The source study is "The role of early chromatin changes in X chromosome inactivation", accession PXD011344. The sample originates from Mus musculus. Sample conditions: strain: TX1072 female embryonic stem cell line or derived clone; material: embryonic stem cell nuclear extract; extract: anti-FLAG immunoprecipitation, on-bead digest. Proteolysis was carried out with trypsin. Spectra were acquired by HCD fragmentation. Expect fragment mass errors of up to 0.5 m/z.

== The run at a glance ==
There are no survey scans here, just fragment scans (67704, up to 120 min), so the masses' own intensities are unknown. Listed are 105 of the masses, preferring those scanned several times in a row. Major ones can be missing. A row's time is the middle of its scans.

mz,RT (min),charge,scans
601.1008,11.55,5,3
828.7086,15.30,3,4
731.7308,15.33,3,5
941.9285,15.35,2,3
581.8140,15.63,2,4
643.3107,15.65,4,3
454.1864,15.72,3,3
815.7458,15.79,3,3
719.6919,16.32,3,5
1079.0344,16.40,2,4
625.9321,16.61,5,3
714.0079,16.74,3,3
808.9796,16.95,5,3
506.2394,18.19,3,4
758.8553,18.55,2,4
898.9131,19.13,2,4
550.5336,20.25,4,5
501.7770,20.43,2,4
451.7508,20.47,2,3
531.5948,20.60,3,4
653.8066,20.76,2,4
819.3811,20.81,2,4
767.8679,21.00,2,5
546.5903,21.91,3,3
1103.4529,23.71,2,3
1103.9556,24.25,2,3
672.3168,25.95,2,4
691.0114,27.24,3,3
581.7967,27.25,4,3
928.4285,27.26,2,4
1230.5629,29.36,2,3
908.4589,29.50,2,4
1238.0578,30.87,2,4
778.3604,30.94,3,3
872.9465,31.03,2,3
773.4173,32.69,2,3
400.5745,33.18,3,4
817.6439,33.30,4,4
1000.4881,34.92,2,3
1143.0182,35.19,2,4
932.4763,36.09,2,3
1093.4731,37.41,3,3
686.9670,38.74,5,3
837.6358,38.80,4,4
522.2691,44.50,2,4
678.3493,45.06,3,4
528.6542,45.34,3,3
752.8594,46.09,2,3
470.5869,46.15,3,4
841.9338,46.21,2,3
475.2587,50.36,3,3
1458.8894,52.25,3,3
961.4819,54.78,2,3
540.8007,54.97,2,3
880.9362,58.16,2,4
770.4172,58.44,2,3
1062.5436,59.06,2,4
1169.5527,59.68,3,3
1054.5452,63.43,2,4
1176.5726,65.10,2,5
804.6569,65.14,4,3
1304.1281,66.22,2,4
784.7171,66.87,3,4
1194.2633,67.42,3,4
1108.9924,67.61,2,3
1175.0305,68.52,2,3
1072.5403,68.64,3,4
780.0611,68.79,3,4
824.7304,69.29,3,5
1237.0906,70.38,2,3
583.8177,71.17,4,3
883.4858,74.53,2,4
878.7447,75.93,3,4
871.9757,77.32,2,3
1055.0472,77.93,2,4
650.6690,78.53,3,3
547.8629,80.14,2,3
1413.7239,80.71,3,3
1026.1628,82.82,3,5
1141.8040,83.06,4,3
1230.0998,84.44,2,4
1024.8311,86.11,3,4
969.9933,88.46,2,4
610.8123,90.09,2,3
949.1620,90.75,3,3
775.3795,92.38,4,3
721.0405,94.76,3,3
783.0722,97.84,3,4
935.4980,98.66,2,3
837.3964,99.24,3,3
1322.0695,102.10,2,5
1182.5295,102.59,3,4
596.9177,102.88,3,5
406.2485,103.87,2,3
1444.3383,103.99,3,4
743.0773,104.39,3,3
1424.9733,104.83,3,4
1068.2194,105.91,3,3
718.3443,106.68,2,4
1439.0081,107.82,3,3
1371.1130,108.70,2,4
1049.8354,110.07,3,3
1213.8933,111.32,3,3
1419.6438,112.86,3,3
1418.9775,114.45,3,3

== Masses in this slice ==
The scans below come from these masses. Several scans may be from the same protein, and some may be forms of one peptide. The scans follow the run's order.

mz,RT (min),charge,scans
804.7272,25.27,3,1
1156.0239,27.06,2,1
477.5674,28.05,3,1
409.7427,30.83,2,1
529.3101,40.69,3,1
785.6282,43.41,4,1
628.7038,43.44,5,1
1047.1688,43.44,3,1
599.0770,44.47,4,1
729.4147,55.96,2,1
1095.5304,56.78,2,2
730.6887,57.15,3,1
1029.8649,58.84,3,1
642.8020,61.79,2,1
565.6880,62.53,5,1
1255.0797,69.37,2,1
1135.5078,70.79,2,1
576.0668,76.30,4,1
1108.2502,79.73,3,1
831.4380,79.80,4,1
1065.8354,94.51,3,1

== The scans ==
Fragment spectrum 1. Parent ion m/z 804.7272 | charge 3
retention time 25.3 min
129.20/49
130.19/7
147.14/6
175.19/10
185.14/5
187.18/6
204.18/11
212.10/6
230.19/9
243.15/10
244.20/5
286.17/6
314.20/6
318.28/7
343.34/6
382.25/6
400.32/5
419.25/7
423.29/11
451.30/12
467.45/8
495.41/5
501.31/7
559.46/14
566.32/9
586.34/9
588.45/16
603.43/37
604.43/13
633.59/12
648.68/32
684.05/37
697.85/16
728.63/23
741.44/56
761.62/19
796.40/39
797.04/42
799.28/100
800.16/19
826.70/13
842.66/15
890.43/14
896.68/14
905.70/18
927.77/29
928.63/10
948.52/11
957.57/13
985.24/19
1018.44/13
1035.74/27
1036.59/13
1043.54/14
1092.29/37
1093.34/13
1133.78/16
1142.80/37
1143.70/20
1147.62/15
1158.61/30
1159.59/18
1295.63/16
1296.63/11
Fragment assignments: y_1 +K = 147.14 | y_2 +G = 204.18 | y_3 +N = 318.28 | y_4 +T = 419.25 | y_6 +PS = 603.43 | y_8 +SA = 761.62 | y_9 +E = 890.43 | y_10 +Q = 1018.44 | y_11 +E = 1147.62 | y_18^2 = 927.77 | y_19^2 +D = 985.24 | y_20^2 +T = 1035.74 | y_21^2 +L = 1092.29 | y_22^2 +T = 1142.80 | b_2 +KT = 230.19 | b_3 +L = 343.34 | b_5 +TD = 559.46 | b_9 = 957.57 | b_12^2 +GNH = 633.59 | b_13^2 +E = 697.85 | b_15^2 +QE = 826.70 | b_17^2 +SA = 905.70 | y_1-18 = 129.20 | y_2-17 = 187.18 | y_6-17 = 586.34 | b_17-18^2 = 896.68 | a_6 = 588.45 | y_14^2 or y_21^3 = 728.63 | b_8 or y_16^2 = 842.66 | b_22^2 or y_22-18^2 = 1133.78 | y_6 iso1 = 604.43
Interpretation: KTLTDGLLDGNHEQESAPSTNGK, 0.99
Source protein: Liprin-alpha 1 (Ppfia1, B8QI33)

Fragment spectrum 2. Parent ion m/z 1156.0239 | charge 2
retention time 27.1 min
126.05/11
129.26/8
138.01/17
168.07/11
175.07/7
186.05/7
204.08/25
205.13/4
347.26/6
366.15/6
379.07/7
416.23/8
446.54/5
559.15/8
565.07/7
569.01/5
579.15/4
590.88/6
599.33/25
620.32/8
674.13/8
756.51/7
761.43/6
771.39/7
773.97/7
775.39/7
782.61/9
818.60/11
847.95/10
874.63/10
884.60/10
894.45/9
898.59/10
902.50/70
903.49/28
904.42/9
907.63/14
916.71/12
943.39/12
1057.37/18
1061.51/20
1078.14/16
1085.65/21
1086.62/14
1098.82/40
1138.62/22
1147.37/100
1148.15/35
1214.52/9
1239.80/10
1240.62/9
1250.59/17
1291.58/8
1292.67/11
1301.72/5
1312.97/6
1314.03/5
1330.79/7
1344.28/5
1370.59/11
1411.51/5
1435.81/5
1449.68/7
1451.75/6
Fragment assignments: no assignments
Interpretation: unassigned

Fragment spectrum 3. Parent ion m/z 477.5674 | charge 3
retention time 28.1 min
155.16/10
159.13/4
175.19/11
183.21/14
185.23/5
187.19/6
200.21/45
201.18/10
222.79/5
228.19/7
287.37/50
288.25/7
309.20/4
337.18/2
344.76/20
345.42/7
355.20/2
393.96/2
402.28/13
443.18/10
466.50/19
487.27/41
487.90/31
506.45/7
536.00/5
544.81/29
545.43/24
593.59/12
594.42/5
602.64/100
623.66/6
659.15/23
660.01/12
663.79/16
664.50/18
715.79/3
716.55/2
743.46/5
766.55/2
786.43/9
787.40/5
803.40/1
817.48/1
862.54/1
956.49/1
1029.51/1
Fragment assignments: y_1 +R = 175.19 | y_3^2 +RL = 222.79 | y_4^2 +E = 287.37 | y_5^2 +D = 344.76 | y_6 +D = 803.40 | y_8^2 +GI = 487.27 | y_9^2 +D = 544.81 | y_10^2 +D = 602.64 | y_11^2 +L = 659.15 | b_2 +NL = 228.19 | b_7 = 743.46 | y_6-17 = 786.43 | y_9-18^2 = 536.00 | y_10-18^2 = 593.59 | a_2 = 200.21 | y_6^2 or y_10^3 = 402.28 | y_6-17 iso1 = 787.40
Interpretation: NLDDGIDDERLR, 0.99
Source protein: Polyadenylate-binding protein 1 (Pabpc1, P29341)

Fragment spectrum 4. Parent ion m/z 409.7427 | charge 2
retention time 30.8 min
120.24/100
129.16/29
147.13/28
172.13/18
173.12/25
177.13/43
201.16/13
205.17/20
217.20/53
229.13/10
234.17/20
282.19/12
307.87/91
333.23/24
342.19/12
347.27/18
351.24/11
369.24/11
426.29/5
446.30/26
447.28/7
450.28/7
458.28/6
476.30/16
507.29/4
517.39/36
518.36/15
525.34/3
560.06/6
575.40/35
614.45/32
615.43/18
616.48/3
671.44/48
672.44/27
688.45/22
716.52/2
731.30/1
Fragment assignments: y_1 +K = 147.13 | y_3 +SV = 333.23 | y_4 +L = 446.30 | y_5 +A = 517.39 | y_6 +P = 614.45 | y_6^2 = 307.87 | y_7 +G = 671.44 | b_2 +FG = 205.17 | b_7 = 672.44 | y_1-18 = 129.16 | y_2-17 = 229.13 | a_2 = 177.13 | a_5 = 458.28 | y_4 iso1 = 447.28 | y_5 iso1 = 518.36
Interpretation: FGPALSVK, 0.90
Source protein: Polyadenylate-binding protein 1 (Pabpc1, P29341)

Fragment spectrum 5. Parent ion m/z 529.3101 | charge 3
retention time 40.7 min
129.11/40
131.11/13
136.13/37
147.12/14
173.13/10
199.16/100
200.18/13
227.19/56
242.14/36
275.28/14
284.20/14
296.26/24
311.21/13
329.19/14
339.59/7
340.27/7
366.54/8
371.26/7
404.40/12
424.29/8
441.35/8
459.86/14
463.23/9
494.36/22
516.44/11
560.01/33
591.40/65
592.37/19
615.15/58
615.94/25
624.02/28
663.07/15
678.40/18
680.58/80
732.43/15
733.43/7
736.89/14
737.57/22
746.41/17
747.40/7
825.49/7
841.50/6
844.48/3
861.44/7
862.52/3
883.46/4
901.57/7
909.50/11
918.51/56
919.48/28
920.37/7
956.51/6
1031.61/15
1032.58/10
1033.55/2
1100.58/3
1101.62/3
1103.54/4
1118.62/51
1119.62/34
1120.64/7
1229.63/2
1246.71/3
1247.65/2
Fragment assignments: y_1 +K = 147.12 | y_2 +K = 275.28 | y_3 +E = 404.40 | y_6 +TNI = 732.43 | y_7 +E = 861.44 | y_8 +G = 918.51 | y_8^2 = 459.86 | y_9 +I = 1031.61 | y_9^2 = 516.44 | y_10 +S = 1118.62 | y_10^2 = 560.01 | y_11 +Q = 1246.71 | y_11^2 = 624.02 | y_12^2 +L = 680.58 | y_13^2 +L = 736.89 | b_2 +LL = 227.19 | b_3 +L = 340.27 | y_1-18 = 129.11 | y_7-17 = 844.48 | y_8-17 = 901.57 | y_10-18 = 1100.58 | y_10-17 = 1101.62 | y_11-17 = 1229.63 | a_2 = 199.16 | y_6 iso1 = 733.43 | y_7 iso1 = 862.52 | y_8 iso1 = 919.48 | y_9 iso1 = 1032.58 | y_10 iso1 = 1119.62 | y_11 iso1 = 1247.65
Interpretation: LLLQSIGETNIEKK, 0.99
Source protein: Zinc finger CCHC domain-containing protein 10 (Zcchc10, Q9CX48)

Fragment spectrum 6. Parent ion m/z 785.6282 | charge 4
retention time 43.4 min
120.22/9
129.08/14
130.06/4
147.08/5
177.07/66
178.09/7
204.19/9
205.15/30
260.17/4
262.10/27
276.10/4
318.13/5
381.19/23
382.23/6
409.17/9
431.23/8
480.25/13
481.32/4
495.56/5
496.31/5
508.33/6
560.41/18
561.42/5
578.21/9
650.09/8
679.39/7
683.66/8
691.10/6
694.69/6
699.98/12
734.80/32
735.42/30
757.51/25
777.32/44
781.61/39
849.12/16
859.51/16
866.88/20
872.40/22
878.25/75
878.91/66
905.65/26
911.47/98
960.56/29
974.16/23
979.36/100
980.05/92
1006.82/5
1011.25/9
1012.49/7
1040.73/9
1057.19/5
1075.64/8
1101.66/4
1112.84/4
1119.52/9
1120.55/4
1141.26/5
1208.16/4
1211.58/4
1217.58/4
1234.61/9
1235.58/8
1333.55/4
Fragment assignments: y_1 +K = 147.08 | y_2 +G = 204.19 | y_3 +N = 318.13 | y_4 +L = 431.23 | y_5 +E = 560.41 | y_8 +NGK = 859.51 | y_10 +EM = 1119.52 | y_11 +D = 1234.61 | y_12 +V = 1333.55 | y_16^2 = 866.88 | y_19^2 +HED = 1057.19 | y_22^3 +FER = 849.12 | y_23^3 +S = 878.25 | y_24^3 +V = 911.47 | y_25^3 +F = 960.56 | y_26^3 +G = 979.36 | b_2 +GF = 205.15 | b_3 +G = 262.10 | b_4 +F = 409.17 | b_5 +V = 508.33 | b_18^2 = 1011.25 | b_19^2 +E = 1075.64 | b_20^2 +M = 1141.26 | y_1-18 = 129.08 | y_10-18 = 1101.66 | a_2 = 177.07 | a_4 = 381.19 | a_5 = 480.25 | precursor-18^4 = 781.61 | imm(F) = 120.22 | y_5 iso1 = 561.42 | y_10 iso1 = 1120.55 | y_11 iso1 = 1235.58
Interpretation: GFGFVSFERHEDAQKAVDEMNGKELNGK, 0.99
Source protein: Polyadenylate-binding protein 1 (Pabpc1, P29341)

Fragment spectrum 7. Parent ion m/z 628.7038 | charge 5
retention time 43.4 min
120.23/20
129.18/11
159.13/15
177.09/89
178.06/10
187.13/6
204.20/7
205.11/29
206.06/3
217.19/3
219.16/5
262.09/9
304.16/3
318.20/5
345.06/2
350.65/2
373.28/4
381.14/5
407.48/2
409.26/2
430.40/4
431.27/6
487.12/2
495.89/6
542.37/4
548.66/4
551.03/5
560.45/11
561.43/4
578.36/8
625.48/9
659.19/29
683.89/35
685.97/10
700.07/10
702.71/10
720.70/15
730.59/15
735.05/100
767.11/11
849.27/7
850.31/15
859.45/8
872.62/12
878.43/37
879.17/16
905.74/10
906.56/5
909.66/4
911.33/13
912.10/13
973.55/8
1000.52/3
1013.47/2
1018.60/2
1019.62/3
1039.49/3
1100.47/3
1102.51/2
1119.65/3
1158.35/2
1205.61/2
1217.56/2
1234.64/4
Same neutral mass as scan 6, in a different charge state and at about the same time. Recurring here: scan 6's y_3, y_4, y_8, y_10, y_11, y_22^3, y_23^3 and y_24^3.
Fragment assignments: y_2 +GK = 204.20 | y_3 +N = 318.20 | y_4 +L = 431.27 | y_7^2 +GKE = 373.28 | y_8 +N = 859.45 | y_8^2 = 430.40 | y_9^2 +M = 495.89 | y_10 +E = 1119.65 | y_11 +D = 1234.64 | y_13^2 +AV = 702.71 | y_14^2 +K = 767.11 | y_22^3 = 849.27 | y_23^3 +S = 878.43 | y_24^3 +V = 911.33 | b_2 +GF = 205.11 | b_3 +G = 262.09 | b_4 +F = 409.26 | y_1-18 = 129.18 | y_5-18 = 542.37 | y_10-17 = 1102.51 | a_2 = 177.09 | y_5 or y_10^2 = 560.45 | y_16^3 or b_6-17 = 578.36 | precursor-18^5 = 625.48 | imm(F) = 120.23
Interpretation: GFGFVSFERHEDAQKAVDEMNGKELNGK, 0.99
Source protein: Polyadenylate-binding protein 1 (Pabpc1, P29341)

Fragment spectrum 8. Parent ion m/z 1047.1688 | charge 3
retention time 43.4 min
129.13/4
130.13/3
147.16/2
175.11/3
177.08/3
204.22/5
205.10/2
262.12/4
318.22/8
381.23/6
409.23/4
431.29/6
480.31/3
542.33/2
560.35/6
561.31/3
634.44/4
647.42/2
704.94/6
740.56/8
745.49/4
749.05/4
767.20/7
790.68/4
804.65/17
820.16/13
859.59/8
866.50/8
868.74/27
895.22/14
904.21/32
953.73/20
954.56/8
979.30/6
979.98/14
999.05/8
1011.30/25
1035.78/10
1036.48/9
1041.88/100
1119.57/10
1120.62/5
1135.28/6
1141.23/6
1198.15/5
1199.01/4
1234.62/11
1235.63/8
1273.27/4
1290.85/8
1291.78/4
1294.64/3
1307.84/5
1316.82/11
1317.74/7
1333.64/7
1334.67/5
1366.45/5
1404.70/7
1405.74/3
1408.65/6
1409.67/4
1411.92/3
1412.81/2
The same neutral mass as scan 6, in a different charge state and at about the same time. The peaks in common include that scan's y_2, y_3, y_4, y_5, y_10, y_11, y_12 and y_16^2.
Fragment assignments: y_1 +K = 147.16 | y_2 +G = 204.22 | y_3 +N = 318.22 | y_4 +L = 431.29 | y_5 +E = 560.35 | y_7 +GK = 745.49 | y_10 +EMN = 1119.57 | y_11 +D = 1234.62 | y_12 +V = 1333.64 | y_13 +A = 1404.70 | y_14^2 +K = 767.20 | y_16^2 +AQ = 866.50 | y_20^2 = 1135.28 | y_22^2 +FE = 1273.27 | y_23^2 +S = 1316.82 | y_24^2 +V = 1366.45 | b_3 +GFG = 262.12 | b_4 +F = 409.23 | b_11^2 = 647.42 | b_12 +D = 1408.65 | b_13^2 +A = 740.56 | b_14^2 +Q = 804.65 | b_15^2 +K = 868.74 | b_16^2 +A = 904.21 | b_17^2 +V = 953.73 | b_18^2 +D = 1011.30 | b_20^2 +EM = 1141.23 | b_21^2 +N = 1198.15 | b_23^2 +GK = 1290.85 | b_25^2 +EL = 1411.92 | y_1-18 = 129.13 | y_5-18 = 542.33 | b_16-18^2 = 895.22 | a_2 = 177.08 | a_4 = 381.23 | a_5 = 480.31 | y_8 or b_15-18^2 = 859.59 | y_5 iso1 = 561.31 | y_10 iso1 = 1120.62 | y_11 iso1 = 1235.63 | y_12 iso1 = 1334.67 | y_13 iso1 = 1405.74 | b_12 iso1 = 1409.67
Interpretation: GFGFVSFERHEDAQKAVDEMNGKELNGK, 0.99
Source protein: Polyadenylate-binding protein 1 (Pabpc1, P29341)

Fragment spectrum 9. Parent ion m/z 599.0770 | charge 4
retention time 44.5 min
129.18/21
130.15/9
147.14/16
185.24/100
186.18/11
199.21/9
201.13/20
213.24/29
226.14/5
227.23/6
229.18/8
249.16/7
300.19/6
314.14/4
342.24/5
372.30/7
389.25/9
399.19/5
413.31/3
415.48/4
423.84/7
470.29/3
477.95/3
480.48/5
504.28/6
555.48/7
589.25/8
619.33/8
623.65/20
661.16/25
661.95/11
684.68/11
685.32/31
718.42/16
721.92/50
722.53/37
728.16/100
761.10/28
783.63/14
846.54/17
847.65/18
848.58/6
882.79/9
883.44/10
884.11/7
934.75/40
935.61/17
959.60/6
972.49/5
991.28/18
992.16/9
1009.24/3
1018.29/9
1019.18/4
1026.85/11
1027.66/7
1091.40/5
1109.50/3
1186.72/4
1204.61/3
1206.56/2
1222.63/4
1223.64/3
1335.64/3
Fragment assignments: y_1 +K = 147.14 | y_3 +NK = 389.25 | y_4 +D = 504.28 | y_5 +D = 619.33 | y_6 +V = 718.42 | y_7 +K = 846.54 | y_7^2 = 423.84 | y_8 +I = 959.60 | y_8^2 = 480.48 | y_10 +NL = 1186.72 | y_14^2 = 847.65 | y_15^2 +A = 883.44 | y_15^3 = 589.25 | y_16^2 +C = 934.75 | y_16^3 = 623.65 | y_17^2 +L = 991.28 | y_18^2 +A = 1026.85 | y_19^2 +E = 1091.40 | y_19^3 = 728.16 | y_20^3 +V = 761.10 | b_2 +LV = 213.24 | b_3 +E = 342.24 | b_4 +A = 413.31 | y_1-18 = 129.18 | y_3-17 = 372.30 | y_19-18^3 = 721.92 | a_2 = 185.24 | y_17^3 or b_12^2 = 661.16
Interpretation: LVEALCAEHQINLIKVDDNKK, 0.99
Source protein: Small ribosomal subunit protein eS12 (Rps12, P63323)

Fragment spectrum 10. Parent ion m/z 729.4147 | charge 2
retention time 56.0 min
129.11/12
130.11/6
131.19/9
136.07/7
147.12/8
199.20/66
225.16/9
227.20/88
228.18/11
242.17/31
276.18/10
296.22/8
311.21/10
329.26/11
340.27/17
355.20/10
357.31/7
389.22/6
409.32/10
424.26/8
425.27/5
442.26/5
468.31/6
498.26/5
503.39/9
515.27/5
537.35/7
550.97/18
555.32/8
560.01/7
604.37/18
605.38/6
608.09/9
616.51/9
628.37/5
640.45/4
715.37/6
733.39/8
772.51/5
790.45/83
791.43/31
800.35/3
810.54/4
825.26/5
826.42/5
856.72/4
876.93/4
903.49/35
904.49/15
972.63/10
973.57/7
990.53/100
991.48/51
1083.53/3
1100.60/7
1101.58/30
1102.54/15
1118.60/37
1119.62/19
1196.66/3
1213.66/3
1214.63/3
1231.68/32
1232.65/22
Against scan 5, this peptide measures about 128.09 Da lighter. Shared peaks include that scan's b_2, b_3 and y_1. Moved by the same mass: scan 5's y_3 to 276.18 (y_2 here), y_6 to 604.37 (y_5 here), y_7 to 733.39 (y_6 here), y_8 to 790.45 (y_7 here), y_9 to 903.49 (y_8 here).
Fragment assignments: y_1 +K = 147.12 | y_2 +E = 276.18 | y_3 +I = 389.22 | y_4 +N = 503.39 | y_5 +T = 604.37 | y_6 +E = 733.39 | y_7 +G = 790.45 | y_8 +I = 903.49 | y_9 +S = 990.53 | y_10 +Q = 1118.60 | y_10^2 = 560.01 | y_11 +L = 1231.68 | y_11^2 = 616.51 | b_2 +LL = 227.20 | b_3 +L = 340.27 | b_4 +Q = 468.31 | b_5 +S = 555.32 | y_1-18 = 129.11 | y_6-18 = 715.37 | y_7-18 = 772.51 | y_10-18 = 1100.60 | y_10-17 = 1101.58 | y_10-18^2 = 550.97 | y_11-18 = 1213.66 | y_11-17 = 1214.63 | b_5-18 = 537.35 | a_2 = 199.20 | a_6 = 640.45 | y_5 iso1 = 605.38 | y_7 iso1 = 791.43 | y_8 iso1 = 904.49 | y_9 iso1 = 991.48 | y_10-17 iso1 = 1102.54 | y_10 iso1 = 1119.62 | y_11 iso1 = 1232.65
Interpretation: LLLQSIGETNIEK, 0.99
Source protein: Zinc finger CCHC domain-containing protein 10 (Zcchc10, Q9CX48)

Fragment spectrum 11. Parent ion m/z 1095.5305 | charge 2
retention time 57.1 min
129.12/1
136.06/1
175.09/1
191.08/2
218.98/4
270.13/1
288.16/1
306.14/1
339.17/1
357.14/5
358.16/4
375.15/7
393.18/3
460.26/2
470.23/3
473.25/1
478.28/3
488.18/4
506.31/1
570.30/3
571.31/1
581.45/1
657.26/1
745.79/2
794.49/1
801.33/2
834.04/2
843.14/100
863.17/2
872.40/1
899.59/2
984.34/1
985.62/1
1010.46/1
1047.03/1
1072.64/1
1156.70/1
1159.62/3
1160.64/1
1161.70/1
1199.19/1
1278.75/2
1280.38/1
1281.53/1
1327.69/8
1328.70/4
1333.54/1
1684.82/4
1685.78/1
Fragment assignments: y_1 +R = 175.09 | y_5 = 473.25 | y_6 +P = 570.30 | y_9 +GSS = 801.33 | y_10 +A = 872.40 | y_13 +SSL = 1159.62 | y_15 +PA = 1327.69 | y_18 +PPY = 1684.82 | y_18^2 = 843.14 | b_2 +SM = 218.98 | b_3 +S = 306.14 | b_4 +S = 393.18 | b_4-18 = 375.15 | b_5-18 = 488.18 | a_2 = 191.08 | a_5 = 478.28 | imm(Y) = 136.06 | y_6 iso1 = 571.31 | y_13 iso1 = 1160.64 | y_15 iso1 = 1328.70 | y_18 iso1 = 1685.78
Interpretation: SMSSIPPYPASSLAGSSPPGSGR, 0.99
Source protein: Liprin-alpha 1 (Ppfia1, B8QI33)

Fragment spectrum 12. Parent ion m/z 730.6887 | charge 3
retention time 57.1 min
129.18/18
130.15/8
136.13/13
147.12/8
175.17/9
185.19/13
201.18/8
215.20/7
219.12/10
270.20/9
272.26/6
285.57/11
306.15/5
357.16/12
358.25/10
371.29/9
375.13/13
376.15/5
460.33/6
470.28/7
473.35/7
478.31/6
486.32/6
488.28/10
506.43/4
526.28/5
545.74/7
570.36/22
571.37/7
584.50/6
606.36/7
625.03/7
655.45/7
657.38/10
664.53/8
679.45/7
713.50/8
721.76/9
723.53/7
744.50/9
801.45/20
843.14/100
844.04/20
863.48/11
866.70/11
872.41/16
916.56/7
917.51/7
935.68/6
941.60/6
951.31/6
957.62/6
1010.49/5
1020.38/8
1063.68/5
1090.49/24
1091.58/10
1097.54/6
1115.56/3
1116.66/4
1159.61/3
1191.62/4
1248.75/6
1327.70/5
The same neutral mass as scan 11, at another charge and at about the same time. The peaks in common include that scan's y_1, y_5, y_6, y_9, y_10, y_13, y_15 and y_18^2.
Fragment assignments: y_1 +R = 175.17 | y_5 = 473.35 | y_6 +P = 570.36 | y_7 +S = 657.38 | y_8 +S = 744.50 | y_9 +G = 801.45 | y_10 +A = 872.41 | y_13 +SSL = 1159.61 | y_15 +PA = 1327.70 | y_15^2 = 664.53 | y_18^2 +PPY = 843.14 | b_2 +SM = 219.12 | b_3 +S = 306.15 | b_8 = 863.48 | y_2-17 = 215.20 | y_15-18^2 = 655.45 | b_2-18 = 201.18 | b_4-18 = 375.13 | b_5-18 = 488.28 | a_5 = 478.31 | imm(Y) = 136.13
Interpretation: SMSSIPPYPASSLAGSSPPGSGR, 0.99
Source protein: Liprin-alpha 1 (Ppfia1, B8QI33)

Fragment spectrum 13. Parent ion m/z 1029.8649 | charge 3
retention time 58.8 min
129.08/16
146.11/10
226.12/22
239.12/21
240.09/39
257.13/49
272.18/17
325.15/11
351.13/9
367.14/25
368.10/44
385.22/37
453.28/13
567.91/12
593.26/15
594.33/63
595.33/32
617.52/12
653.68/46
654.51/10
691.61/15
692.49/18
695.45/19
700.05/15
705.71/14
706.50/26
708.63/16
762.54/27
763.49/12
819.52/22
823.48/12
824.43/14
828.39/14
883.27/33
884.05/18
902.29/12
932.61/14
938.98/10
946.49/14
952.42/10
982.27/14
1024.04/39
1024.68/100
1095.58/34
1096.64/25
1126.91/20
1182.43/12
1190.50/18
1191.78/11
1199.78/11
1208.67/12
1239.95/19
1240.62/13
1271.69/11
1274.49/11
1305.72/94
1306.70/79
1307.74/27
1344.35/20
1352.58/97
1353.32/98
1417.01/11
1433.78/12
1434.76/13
Fragment assignments: y_2 +PR = 272.18 | y_5 +PPQ = 594.33 | y_6 +T = 695.45 | y_7 +Q = 823.48 | y_10 +GSQ = 1095.58 | y_11 +I = 1208.67 | y_12 +P = 1305.72 | y_12^2 = 653.68 | y_13 +Q = 1433.78 | y_21^2 = 1239.95 | y_23^2 +PQ = 1352.58 | b_2 +QQ = 257.13 | b_3 +Q = 385.22 | b_13^2 = 828.39 | y_13-18^2 = 708.63 | b_2-18 = 239.12 | b_2-17 = 240.09 | b_3-18 = 367.14 | b_5-17 = 593.26 | precursor-18^3 = 1024.04 | y_5 iso1 = 595.33 | y_10 iso1 = 1096.64 | y_12 iso1 = 1306.70 | y_13 iso1 = 1434.76
Interpretation: QQQPQVQYYQHLLQPIGSQQTPPQPR, 0.99
Source protein: Granule associated Rac and RHOG effector 1 (Garre1, Q8C5X1)

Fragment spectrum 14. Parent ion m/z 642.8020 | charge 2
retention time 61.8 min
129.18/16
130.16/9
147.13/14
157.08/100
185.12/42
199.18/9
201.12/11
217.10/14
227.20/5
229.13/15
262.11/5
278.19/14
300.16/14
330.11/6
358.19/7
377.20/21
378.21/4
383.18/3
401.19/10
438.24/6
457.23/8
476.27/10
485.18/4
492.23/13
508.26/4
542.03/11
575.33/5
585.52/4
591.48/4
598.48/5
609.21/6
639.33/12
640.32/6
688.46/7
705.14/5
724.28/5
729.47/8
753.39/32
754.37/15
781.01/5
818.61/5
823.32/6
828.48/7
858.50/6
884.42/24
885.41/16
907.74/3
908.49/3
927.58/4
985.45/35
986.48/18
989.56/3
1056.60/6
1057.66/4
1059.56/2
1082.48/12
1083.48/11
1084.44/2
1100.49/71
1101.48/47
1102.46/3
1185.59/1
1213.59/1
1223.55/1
Fragment assignments: y_1 +K = 147.13 | y_2 +M = 278.19 | y_3 +V = 377.20 | y_4 +D = 492.23 | y_5 +F = 639.33 | y_6 +N = 753.39 | y_7 +M = 884.42 | y_8 +T = 985.45 | y_9 +D = 1100.49 | y_10 +L = 1213.59 | b_2 +AL = 185.12 | b_3 +D = 300.16 | b_4 +T = 401.19 | y_1-18 = 129.18 | y_9-18 = 1082.48 | b_4-18 = 383.18 | b_9-18 = 989.56 | a_2 = 157.08 | y_3 iso1 = 378.21 | y_5 iso1 = 640.32 | y_6 iso1 = 754.37 | y_7 iso1 = 885.41 | y_8 iso1 = 986.48 | y_9 iso1 = 1101.48
Interpretation: ALDTMNFDVMK, 0.99
Source protein: a variant or close relative of Polyadenylate-binding protein 1 (Pabpc1, P29341)

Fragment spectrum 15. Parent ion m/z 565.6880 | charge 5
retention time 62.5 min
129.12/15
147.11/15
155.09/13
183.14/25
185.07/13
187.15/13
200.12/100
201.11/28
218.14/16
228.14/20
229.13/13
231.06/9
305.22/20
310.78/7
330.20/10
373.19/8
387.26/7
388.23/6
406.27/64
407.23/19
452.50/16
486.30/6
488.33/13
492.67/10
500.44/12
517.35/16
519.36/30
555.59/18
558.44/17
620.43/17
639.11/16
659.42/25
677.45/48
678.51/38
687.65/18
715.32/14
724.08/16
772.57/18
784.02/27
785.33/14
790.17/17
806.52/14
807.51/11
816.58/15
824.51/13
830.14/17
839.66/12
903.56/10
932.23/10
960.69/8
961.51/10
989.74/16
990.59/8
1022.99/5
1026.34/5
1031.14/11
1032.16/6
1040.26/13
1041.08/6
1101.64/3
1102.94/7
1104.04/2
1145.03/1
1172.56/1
Fragment assignments: y_1 +K = 147.11 | y_2 +A = 218.14 | y_3 +S = 305.22 | y_4 +T = 406.27 | y_5 +I = 519.36 | y_6 +T = 620.43 | y_6^2 = 310.78 | y_7 +G = 677.45 | y_8 +F = 824.51 | y_14^2 = 785.33 | b_2 +NL = 228.14 | b_19^2 = 1102.94 | y_1-18 = 129.12 | y_7-18 = 659.42 | y_9-18 = 903.56 | a_7 = 715.32 | a_2 or y_2-18 = 200.12 | y_4 iso1 = 407.23
Interpretation: NLDDGIDDERLRKEFSPFGTITSAK, 0.99
Source protein: Polyadenylate-binding protein 1 (Pabpc1, P29341)

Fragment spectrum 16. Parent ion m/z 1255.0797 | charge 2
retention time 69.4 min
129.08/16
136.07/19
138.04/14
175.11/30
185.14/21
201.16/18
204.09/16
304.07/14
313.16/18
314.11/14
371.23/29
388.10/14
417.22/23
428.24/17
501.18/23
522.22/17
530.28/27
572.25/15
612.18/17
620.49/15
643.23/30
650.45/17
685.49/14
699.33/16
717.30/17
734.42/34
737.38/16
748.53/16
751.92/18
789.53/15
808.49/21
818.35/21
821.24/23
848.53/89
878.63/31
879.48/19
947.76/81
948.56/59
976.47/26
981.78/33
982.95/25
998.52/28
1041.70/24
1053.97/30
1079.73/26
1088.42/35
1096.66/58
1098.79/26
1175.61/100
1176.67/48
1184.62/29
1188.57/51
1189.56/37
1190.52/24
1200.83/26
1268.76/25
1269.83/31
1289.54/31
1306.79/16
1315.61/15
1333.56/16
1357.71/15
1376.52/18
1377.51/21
Fragment assignments: y_2 +ER = 304.07 | y_3 +L = 417.22 | y_4 +L = 530.28 | y_6 +GF = 734.42 | y_7 +N = 848.53 | y_10 +PMV = 1175.61 | y_11 +N = 1289.54 | y_14^2 +NSS = 789.53 | y_20^2 = 1096.66 | b_7 = 717.30 | b_2-18 = 185.14 | b_6-18 = 612.18 | b_7-18 = 699.33 | y_1 or a_2 = 175.11 | y_10 iso1 = 1176.67
Interpretation: TTDPSQSSQNSSNPMVNGFLLER, 0.99
Source protein: Granule associated Rac and RHOG effector 1 (Garre1, Q8C5X1)

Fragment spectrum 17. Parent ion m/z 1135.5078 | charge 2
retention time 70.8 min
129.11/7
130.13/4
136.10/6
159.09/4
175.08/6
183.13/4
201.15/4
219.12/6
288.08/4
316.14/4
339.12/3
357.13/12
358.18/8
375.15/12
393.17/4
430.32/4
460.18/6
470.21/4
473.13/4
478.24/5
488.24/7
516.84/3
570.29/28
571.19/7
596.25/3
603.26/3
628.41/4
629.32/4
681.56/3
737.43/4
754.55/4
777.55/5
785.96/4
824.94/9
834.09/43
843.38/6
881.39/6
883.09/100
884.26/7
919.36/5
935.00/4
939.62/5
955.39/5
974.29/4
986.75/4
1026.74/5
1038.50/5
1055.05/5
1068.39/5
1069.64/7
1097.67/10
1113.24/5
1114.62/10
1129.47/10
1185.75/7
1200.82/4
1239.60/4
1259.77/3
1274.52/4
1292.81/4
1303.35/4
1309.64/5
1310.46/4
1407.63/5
Relative to scan 11, the neutral mass is about 79.95 Da heavier. Recurring here: scan 11's b_2, b_4, y_1, y_5 and y_6. Moved by the same mass, divided by the ion's charge: that scan's y_9 to 881.39, y_13 to 1239.60, y_15 to 1407.63, y_18^2 to 883.09.
Fragment assignments: y_1 +R = 175.08 | y_5 = 473.13 | y_6 +P = 570.29 | y_9 +GSS[Phospho] = 881.39 | y_13 = 1239.60 | y_15 +PA = 1407.63 | y_18^2 +PPY = 883.09 | y_19^2 +I = 939.62 | b_2 +SM = 219.12 | b_4 +SS = 393.17 | b_6 +IP = 603.26 | y_15-98 = 1309.64 | y_18-98^2 = 834.09 | b_2-18 = 201.15 | b_3-18 = 288.08 | b_4-18 = 375.15 | b_5-18 = 488.24 | a_5 = 478.24 | imm(Y) = 136.10 | y_6 iso1 = 571.19 | y_15-98 iso1 = 1310.46
Interpretation: SMSSIPPYPASSLAGSS[Phospho]PPGSGR, 0.95
Source protein: Liprin-alpha 1 (Ppfia1, B8QI33)

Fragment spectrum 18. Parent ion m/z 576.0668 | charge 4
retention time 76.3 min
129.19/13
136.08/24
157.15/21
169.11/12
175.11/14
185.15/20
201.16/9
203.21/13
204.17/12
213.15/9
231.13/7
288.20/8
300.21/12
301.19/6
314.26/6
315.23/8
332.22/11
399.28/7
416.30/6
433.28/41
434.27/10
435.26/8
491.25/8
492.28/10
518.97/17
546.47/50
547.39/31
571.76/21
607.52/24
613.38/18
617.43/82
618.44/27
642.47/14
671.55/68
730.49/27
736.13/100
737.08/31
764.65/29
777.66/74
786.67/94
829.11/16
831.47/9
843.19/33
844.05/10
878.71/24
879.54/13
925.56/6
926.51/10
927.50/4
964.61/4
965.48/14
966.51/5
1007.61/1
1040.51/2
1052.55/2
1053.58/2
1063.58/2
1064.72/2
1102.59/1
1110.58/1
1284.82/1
Fragment assignments: y_2 +GK = 204.17 | y_3 +Q = 332.22 | y_4 +T = 433.28 | y_5 +L = 546.47 | y_6 +A = 617.43 | y_7 +L = 730.49 | y_8 +T = 831.47 | b_5 = 613.38 | b_10^2 = 607.52 | b_11^2 +Q = 671.55 | b_12^2 +E = 736.13 | b_12^3 = 491.25 | b_13^2 +T = 786.67 | b_14^2 +L = 843.19 | b_15^2 +A = 878.71 | y_1-18 = 129.19 | y_3-18 = 314.26 | y_3-17 = 315.23 | b_13-18^2 = 777.66 | b_8^2 or y_13^3 = 492.28 | precursor-18^4 = 571.76 | y_4 iso1 = 434.27 | y_6 iso1 = 618.44
Interpretation: DRLLDTLRETQETLALTQGK, 0.99
Source protein: Liprin-alpha 1 (Ppfia1, B8QI33)

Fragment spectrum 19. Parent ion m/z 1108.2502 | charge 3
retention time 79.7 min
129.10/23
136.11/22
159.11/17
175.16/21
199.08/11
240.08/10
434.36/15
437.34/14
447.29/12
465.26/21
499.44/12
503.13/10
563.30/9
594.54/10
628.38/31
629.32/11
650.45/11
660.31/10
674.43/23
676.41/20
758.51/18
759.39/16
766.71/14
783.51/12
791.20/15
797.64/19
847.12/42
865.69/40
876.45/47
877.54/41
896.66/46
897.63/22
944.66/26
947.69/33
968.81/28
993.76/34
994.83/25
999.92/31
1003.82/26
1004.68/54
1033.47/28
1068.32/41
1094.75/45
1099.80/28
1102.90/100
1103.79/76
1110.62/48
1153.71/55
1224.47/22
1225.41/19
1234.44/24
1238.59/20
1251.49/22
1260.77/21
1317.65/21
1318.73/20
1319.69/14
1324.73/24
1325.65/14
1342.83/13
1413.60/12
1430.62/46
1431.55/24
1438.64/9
Fragment assignments: y_1 +R = 175.16 | y_3 +QM = 434.36 | y_4 +E = 563.30 | y_5 +L = 676.41 | y_7 +AE = 876.45 | y_8 +K = 1004.68 | y_8^2 = 503.13 | y_11 +EAL = 1317.65 | y_12 +I = 1430.62 | y_13^2 +T = 766.71 | y_15^2 +VV = 865.69 | b_2^2 +KQ = 129.10 | b_4 +LE = 499.44 | b_5 +E = 628.38 | b_13^2 = 797.64 | b_14^2 +V = 847.12 | b_15^2 +V = 896.66 | b_17^2 +TI = 1003.82 | b_18^2 +E = 1068.32 | b_21^2 +ALK = 1224.47 | b_19-18^2 = 1094.75 | b_5 iso1 = 629.32 | y_11 iso1 = 1318.73 | y_12 iso1 = 1431.55
Interpretation: KQLEETQHDKDQLVVTIEALKAELEQMR, 0.99
Source protein: Liprin-alpha 1 (Ppfia1, B8QI33)

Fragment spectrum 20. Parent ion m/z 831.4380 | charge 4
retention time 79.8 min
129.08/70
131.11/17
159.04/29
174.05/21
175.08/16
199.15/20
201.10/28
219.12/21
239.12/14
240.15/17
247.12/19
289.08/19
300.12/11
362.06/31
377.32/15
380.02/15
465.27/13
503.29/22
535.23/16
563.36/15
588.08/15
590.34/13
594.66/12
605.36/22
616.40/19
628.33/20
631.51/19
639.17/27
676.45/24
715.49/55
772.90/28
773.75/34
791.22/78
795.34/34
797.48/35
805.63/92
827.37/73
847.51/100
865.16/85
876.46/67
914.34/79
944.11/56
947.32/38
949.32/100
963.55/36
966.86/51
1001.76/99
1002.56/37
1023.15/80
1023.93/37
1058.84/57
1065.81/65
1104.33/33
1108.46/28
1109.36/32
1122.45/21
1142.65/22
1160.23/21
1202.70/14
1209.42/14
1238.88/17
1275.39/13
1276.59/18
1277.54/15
The same neutral mass as scan 19, in a different charge state and at about the same time. The peaks in common include that scan's b_2^2, b_5, b_13^2, y_4, y_5 and y_7.
Fragment assignments: y_4 = 563.36 | y_5 +L = 676.45 | y_6 +E = 805.63 | y_7 +A = 876.46 | y_26^3 = 1023.15 | y_27^3 +Q = 1065.81 | b_2^2 +KQ = 129.08 | b_5 +LEE = 628.33 | b_9 = 1109.36 | b_13^2 = 797.48 | b_16^2 +VVT = 947.32 | b_20^2 = 1160.23 | y_2-17 = 289.08 | b_2-18 = 239.12 | b_2-17 = 240.15
Interpretation: KQLEETQHDKDQLVVTIEALKAELEQMR, 0.99
Source protein: Liprin-alpha 1 (Ppfia1, B8QI33)

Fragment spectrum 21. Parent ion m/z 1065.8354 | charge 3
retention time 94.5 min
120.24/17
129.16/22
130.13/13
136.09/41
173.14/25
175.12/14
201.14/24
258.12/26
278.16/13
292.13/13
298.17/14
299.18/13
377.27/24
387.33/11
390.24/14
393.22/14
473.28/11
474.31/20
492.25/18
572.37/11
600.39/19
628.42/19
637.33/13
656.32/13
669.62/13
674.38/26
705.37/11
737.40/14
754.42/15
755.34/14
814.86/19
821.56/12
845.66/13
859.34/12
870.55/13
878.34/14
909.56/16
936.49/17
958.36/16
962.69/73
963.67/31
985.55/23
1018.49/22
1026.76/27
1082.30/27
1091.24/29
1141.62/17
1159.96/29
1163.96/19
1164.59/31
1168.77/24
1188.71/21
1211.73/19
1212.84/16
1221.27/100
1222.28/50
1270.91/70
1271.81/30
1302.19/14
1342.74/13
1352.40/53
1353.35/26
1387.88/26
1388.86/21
Fragment assignments: y_2 +MK = 278.16 | y_3 +V = 377.27 | y_8 = 985.55 | y_17^2 = 962.69 | y_18^2 +Q = 1026.76 | y_20^2 +FQ = 1163.96 | y_21^2 +N = 1221.27 | y_22^2 +V = 1270.91 | y_24^2 +AY = 1387.88 | b_2 +SL = 201.14 | b_3 +G = 258.12 | b_7 = 754.42 | y_1-18 = 129.16 | b_6-18 = 637.33 | a_2 = 173.14 | a_4 = 393.22 | b_5-18 or y_4-18 = 474.31 | y_4 or b_5 = 492.25 | y_15^2 or b_16^2 = 878.34 | y_23^2 or b_24^2 = 1352.40 | imm(F) = 120.24 | imm(Y) = 136.09
Interpretation: SLGYAYVNFQQPADAERALDTMNFDVMK selected as M+1, 0.75 / SLGYAYVNFQQ[Deamidated]PADAERALDTMNFDVMK, 0.05
Source protein: a variant or close relative of Polyadenylate-binding protein 1 (Pabpc1, P29341), if the peptide is right

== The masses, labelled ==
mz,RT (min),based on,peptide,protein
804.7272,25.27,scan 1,KTLTDGLLDGNHEQESAPSTNGK,Ppfia1
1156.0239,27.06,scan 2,not assigned,-
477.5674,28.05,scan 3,NLDDGIDDERLR,Pabpc1
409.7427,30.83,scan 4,FGPALSVK,Pabpc1
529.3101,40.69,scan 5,LLLQSIGETNIEKK,Zcchc10
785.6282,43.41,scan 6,GFGFVSFERHEDAQKAVDEMNGKELNGK,Pabpc1
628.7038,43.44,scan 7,GFGFVSFERHEDAQKAVDEMNGKELNGK,Pabpc1
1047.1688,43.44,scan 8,GFGFVSFERHEDAQKAVDEMNGKELNGK,Pabpc1
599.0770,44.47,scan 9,LVEALCAEHQINLIKVDDNKK,Rps12
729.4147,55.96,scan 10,LLLQSIGETNIEK,Zcchc10
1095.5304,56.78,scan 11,SMSSIPPYPASSLAGSSPPGSGR,Ppfia1
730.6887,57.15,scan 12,SMSSIPPYPASSLAGSSPPGSGR,Ppfia1
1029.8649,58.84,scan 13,QQQPQVQYYQHLLQPIGSQQTPPQPR,Garre1
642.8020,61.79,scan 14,ALDTMNFDVMK,a variant or close relative of Pabpc1
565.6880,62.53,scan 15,NLDDGIDDERLRKEFSPFGTITSAK,Pabpc1
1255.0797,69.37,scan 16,TTDPSQSSQNSSNPMVNGFLLER,Garre1
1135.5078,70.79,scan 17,SMSSIPPYPASSLAGSS[Phospho]PPGSGR,Ppfia1
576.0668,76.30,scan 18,DRLLDTLRETQETLALTQGK,Ppfia1
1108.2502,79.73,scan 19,KQLEETQHDKDQLVVTIEALKAELEQMR,Ppfia1
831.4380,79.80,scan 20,KQLEETQHDKDQLVVTIEALKAELEQMR,Ppfia1
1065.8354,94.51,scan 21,SLGYAYVNFQQPADAERALDTMNFDVMK selected as M+1 (uncertain),"a variant or close relative of Pabpc1, if the peptide is right"

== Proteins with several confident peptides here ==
- Scans 1, 11, 12, 17, 18, 19 and 20: 4 peptides of Liprin-alpha 1 (Ppfia1, B8QI33). These scans cover residues 48-67, 214-236, 512-539 and 701-723 of its 1267 residues.
- Scans 3, 4, 6, 7, 8, 14 and 15: 5 peptides of Polyadenylate-binding protein 1 (Pabpc1, P29341) or of its close relatives. Scan 21 may belong here too.
- Scans 5 and 10: 2 peptides of Zinc finger CCHC domain-containing protein 10 (Zcchc10, Q9CX48). These scans cover residues 63-76 of its 178 residues.
- Scans 13 and 16: 2 peptides of Granule associated Rac and RHOG effector 1 (Garre1, Q8C5X1). These scans cover residues 589-611 and 715-740 of its 1059 residues.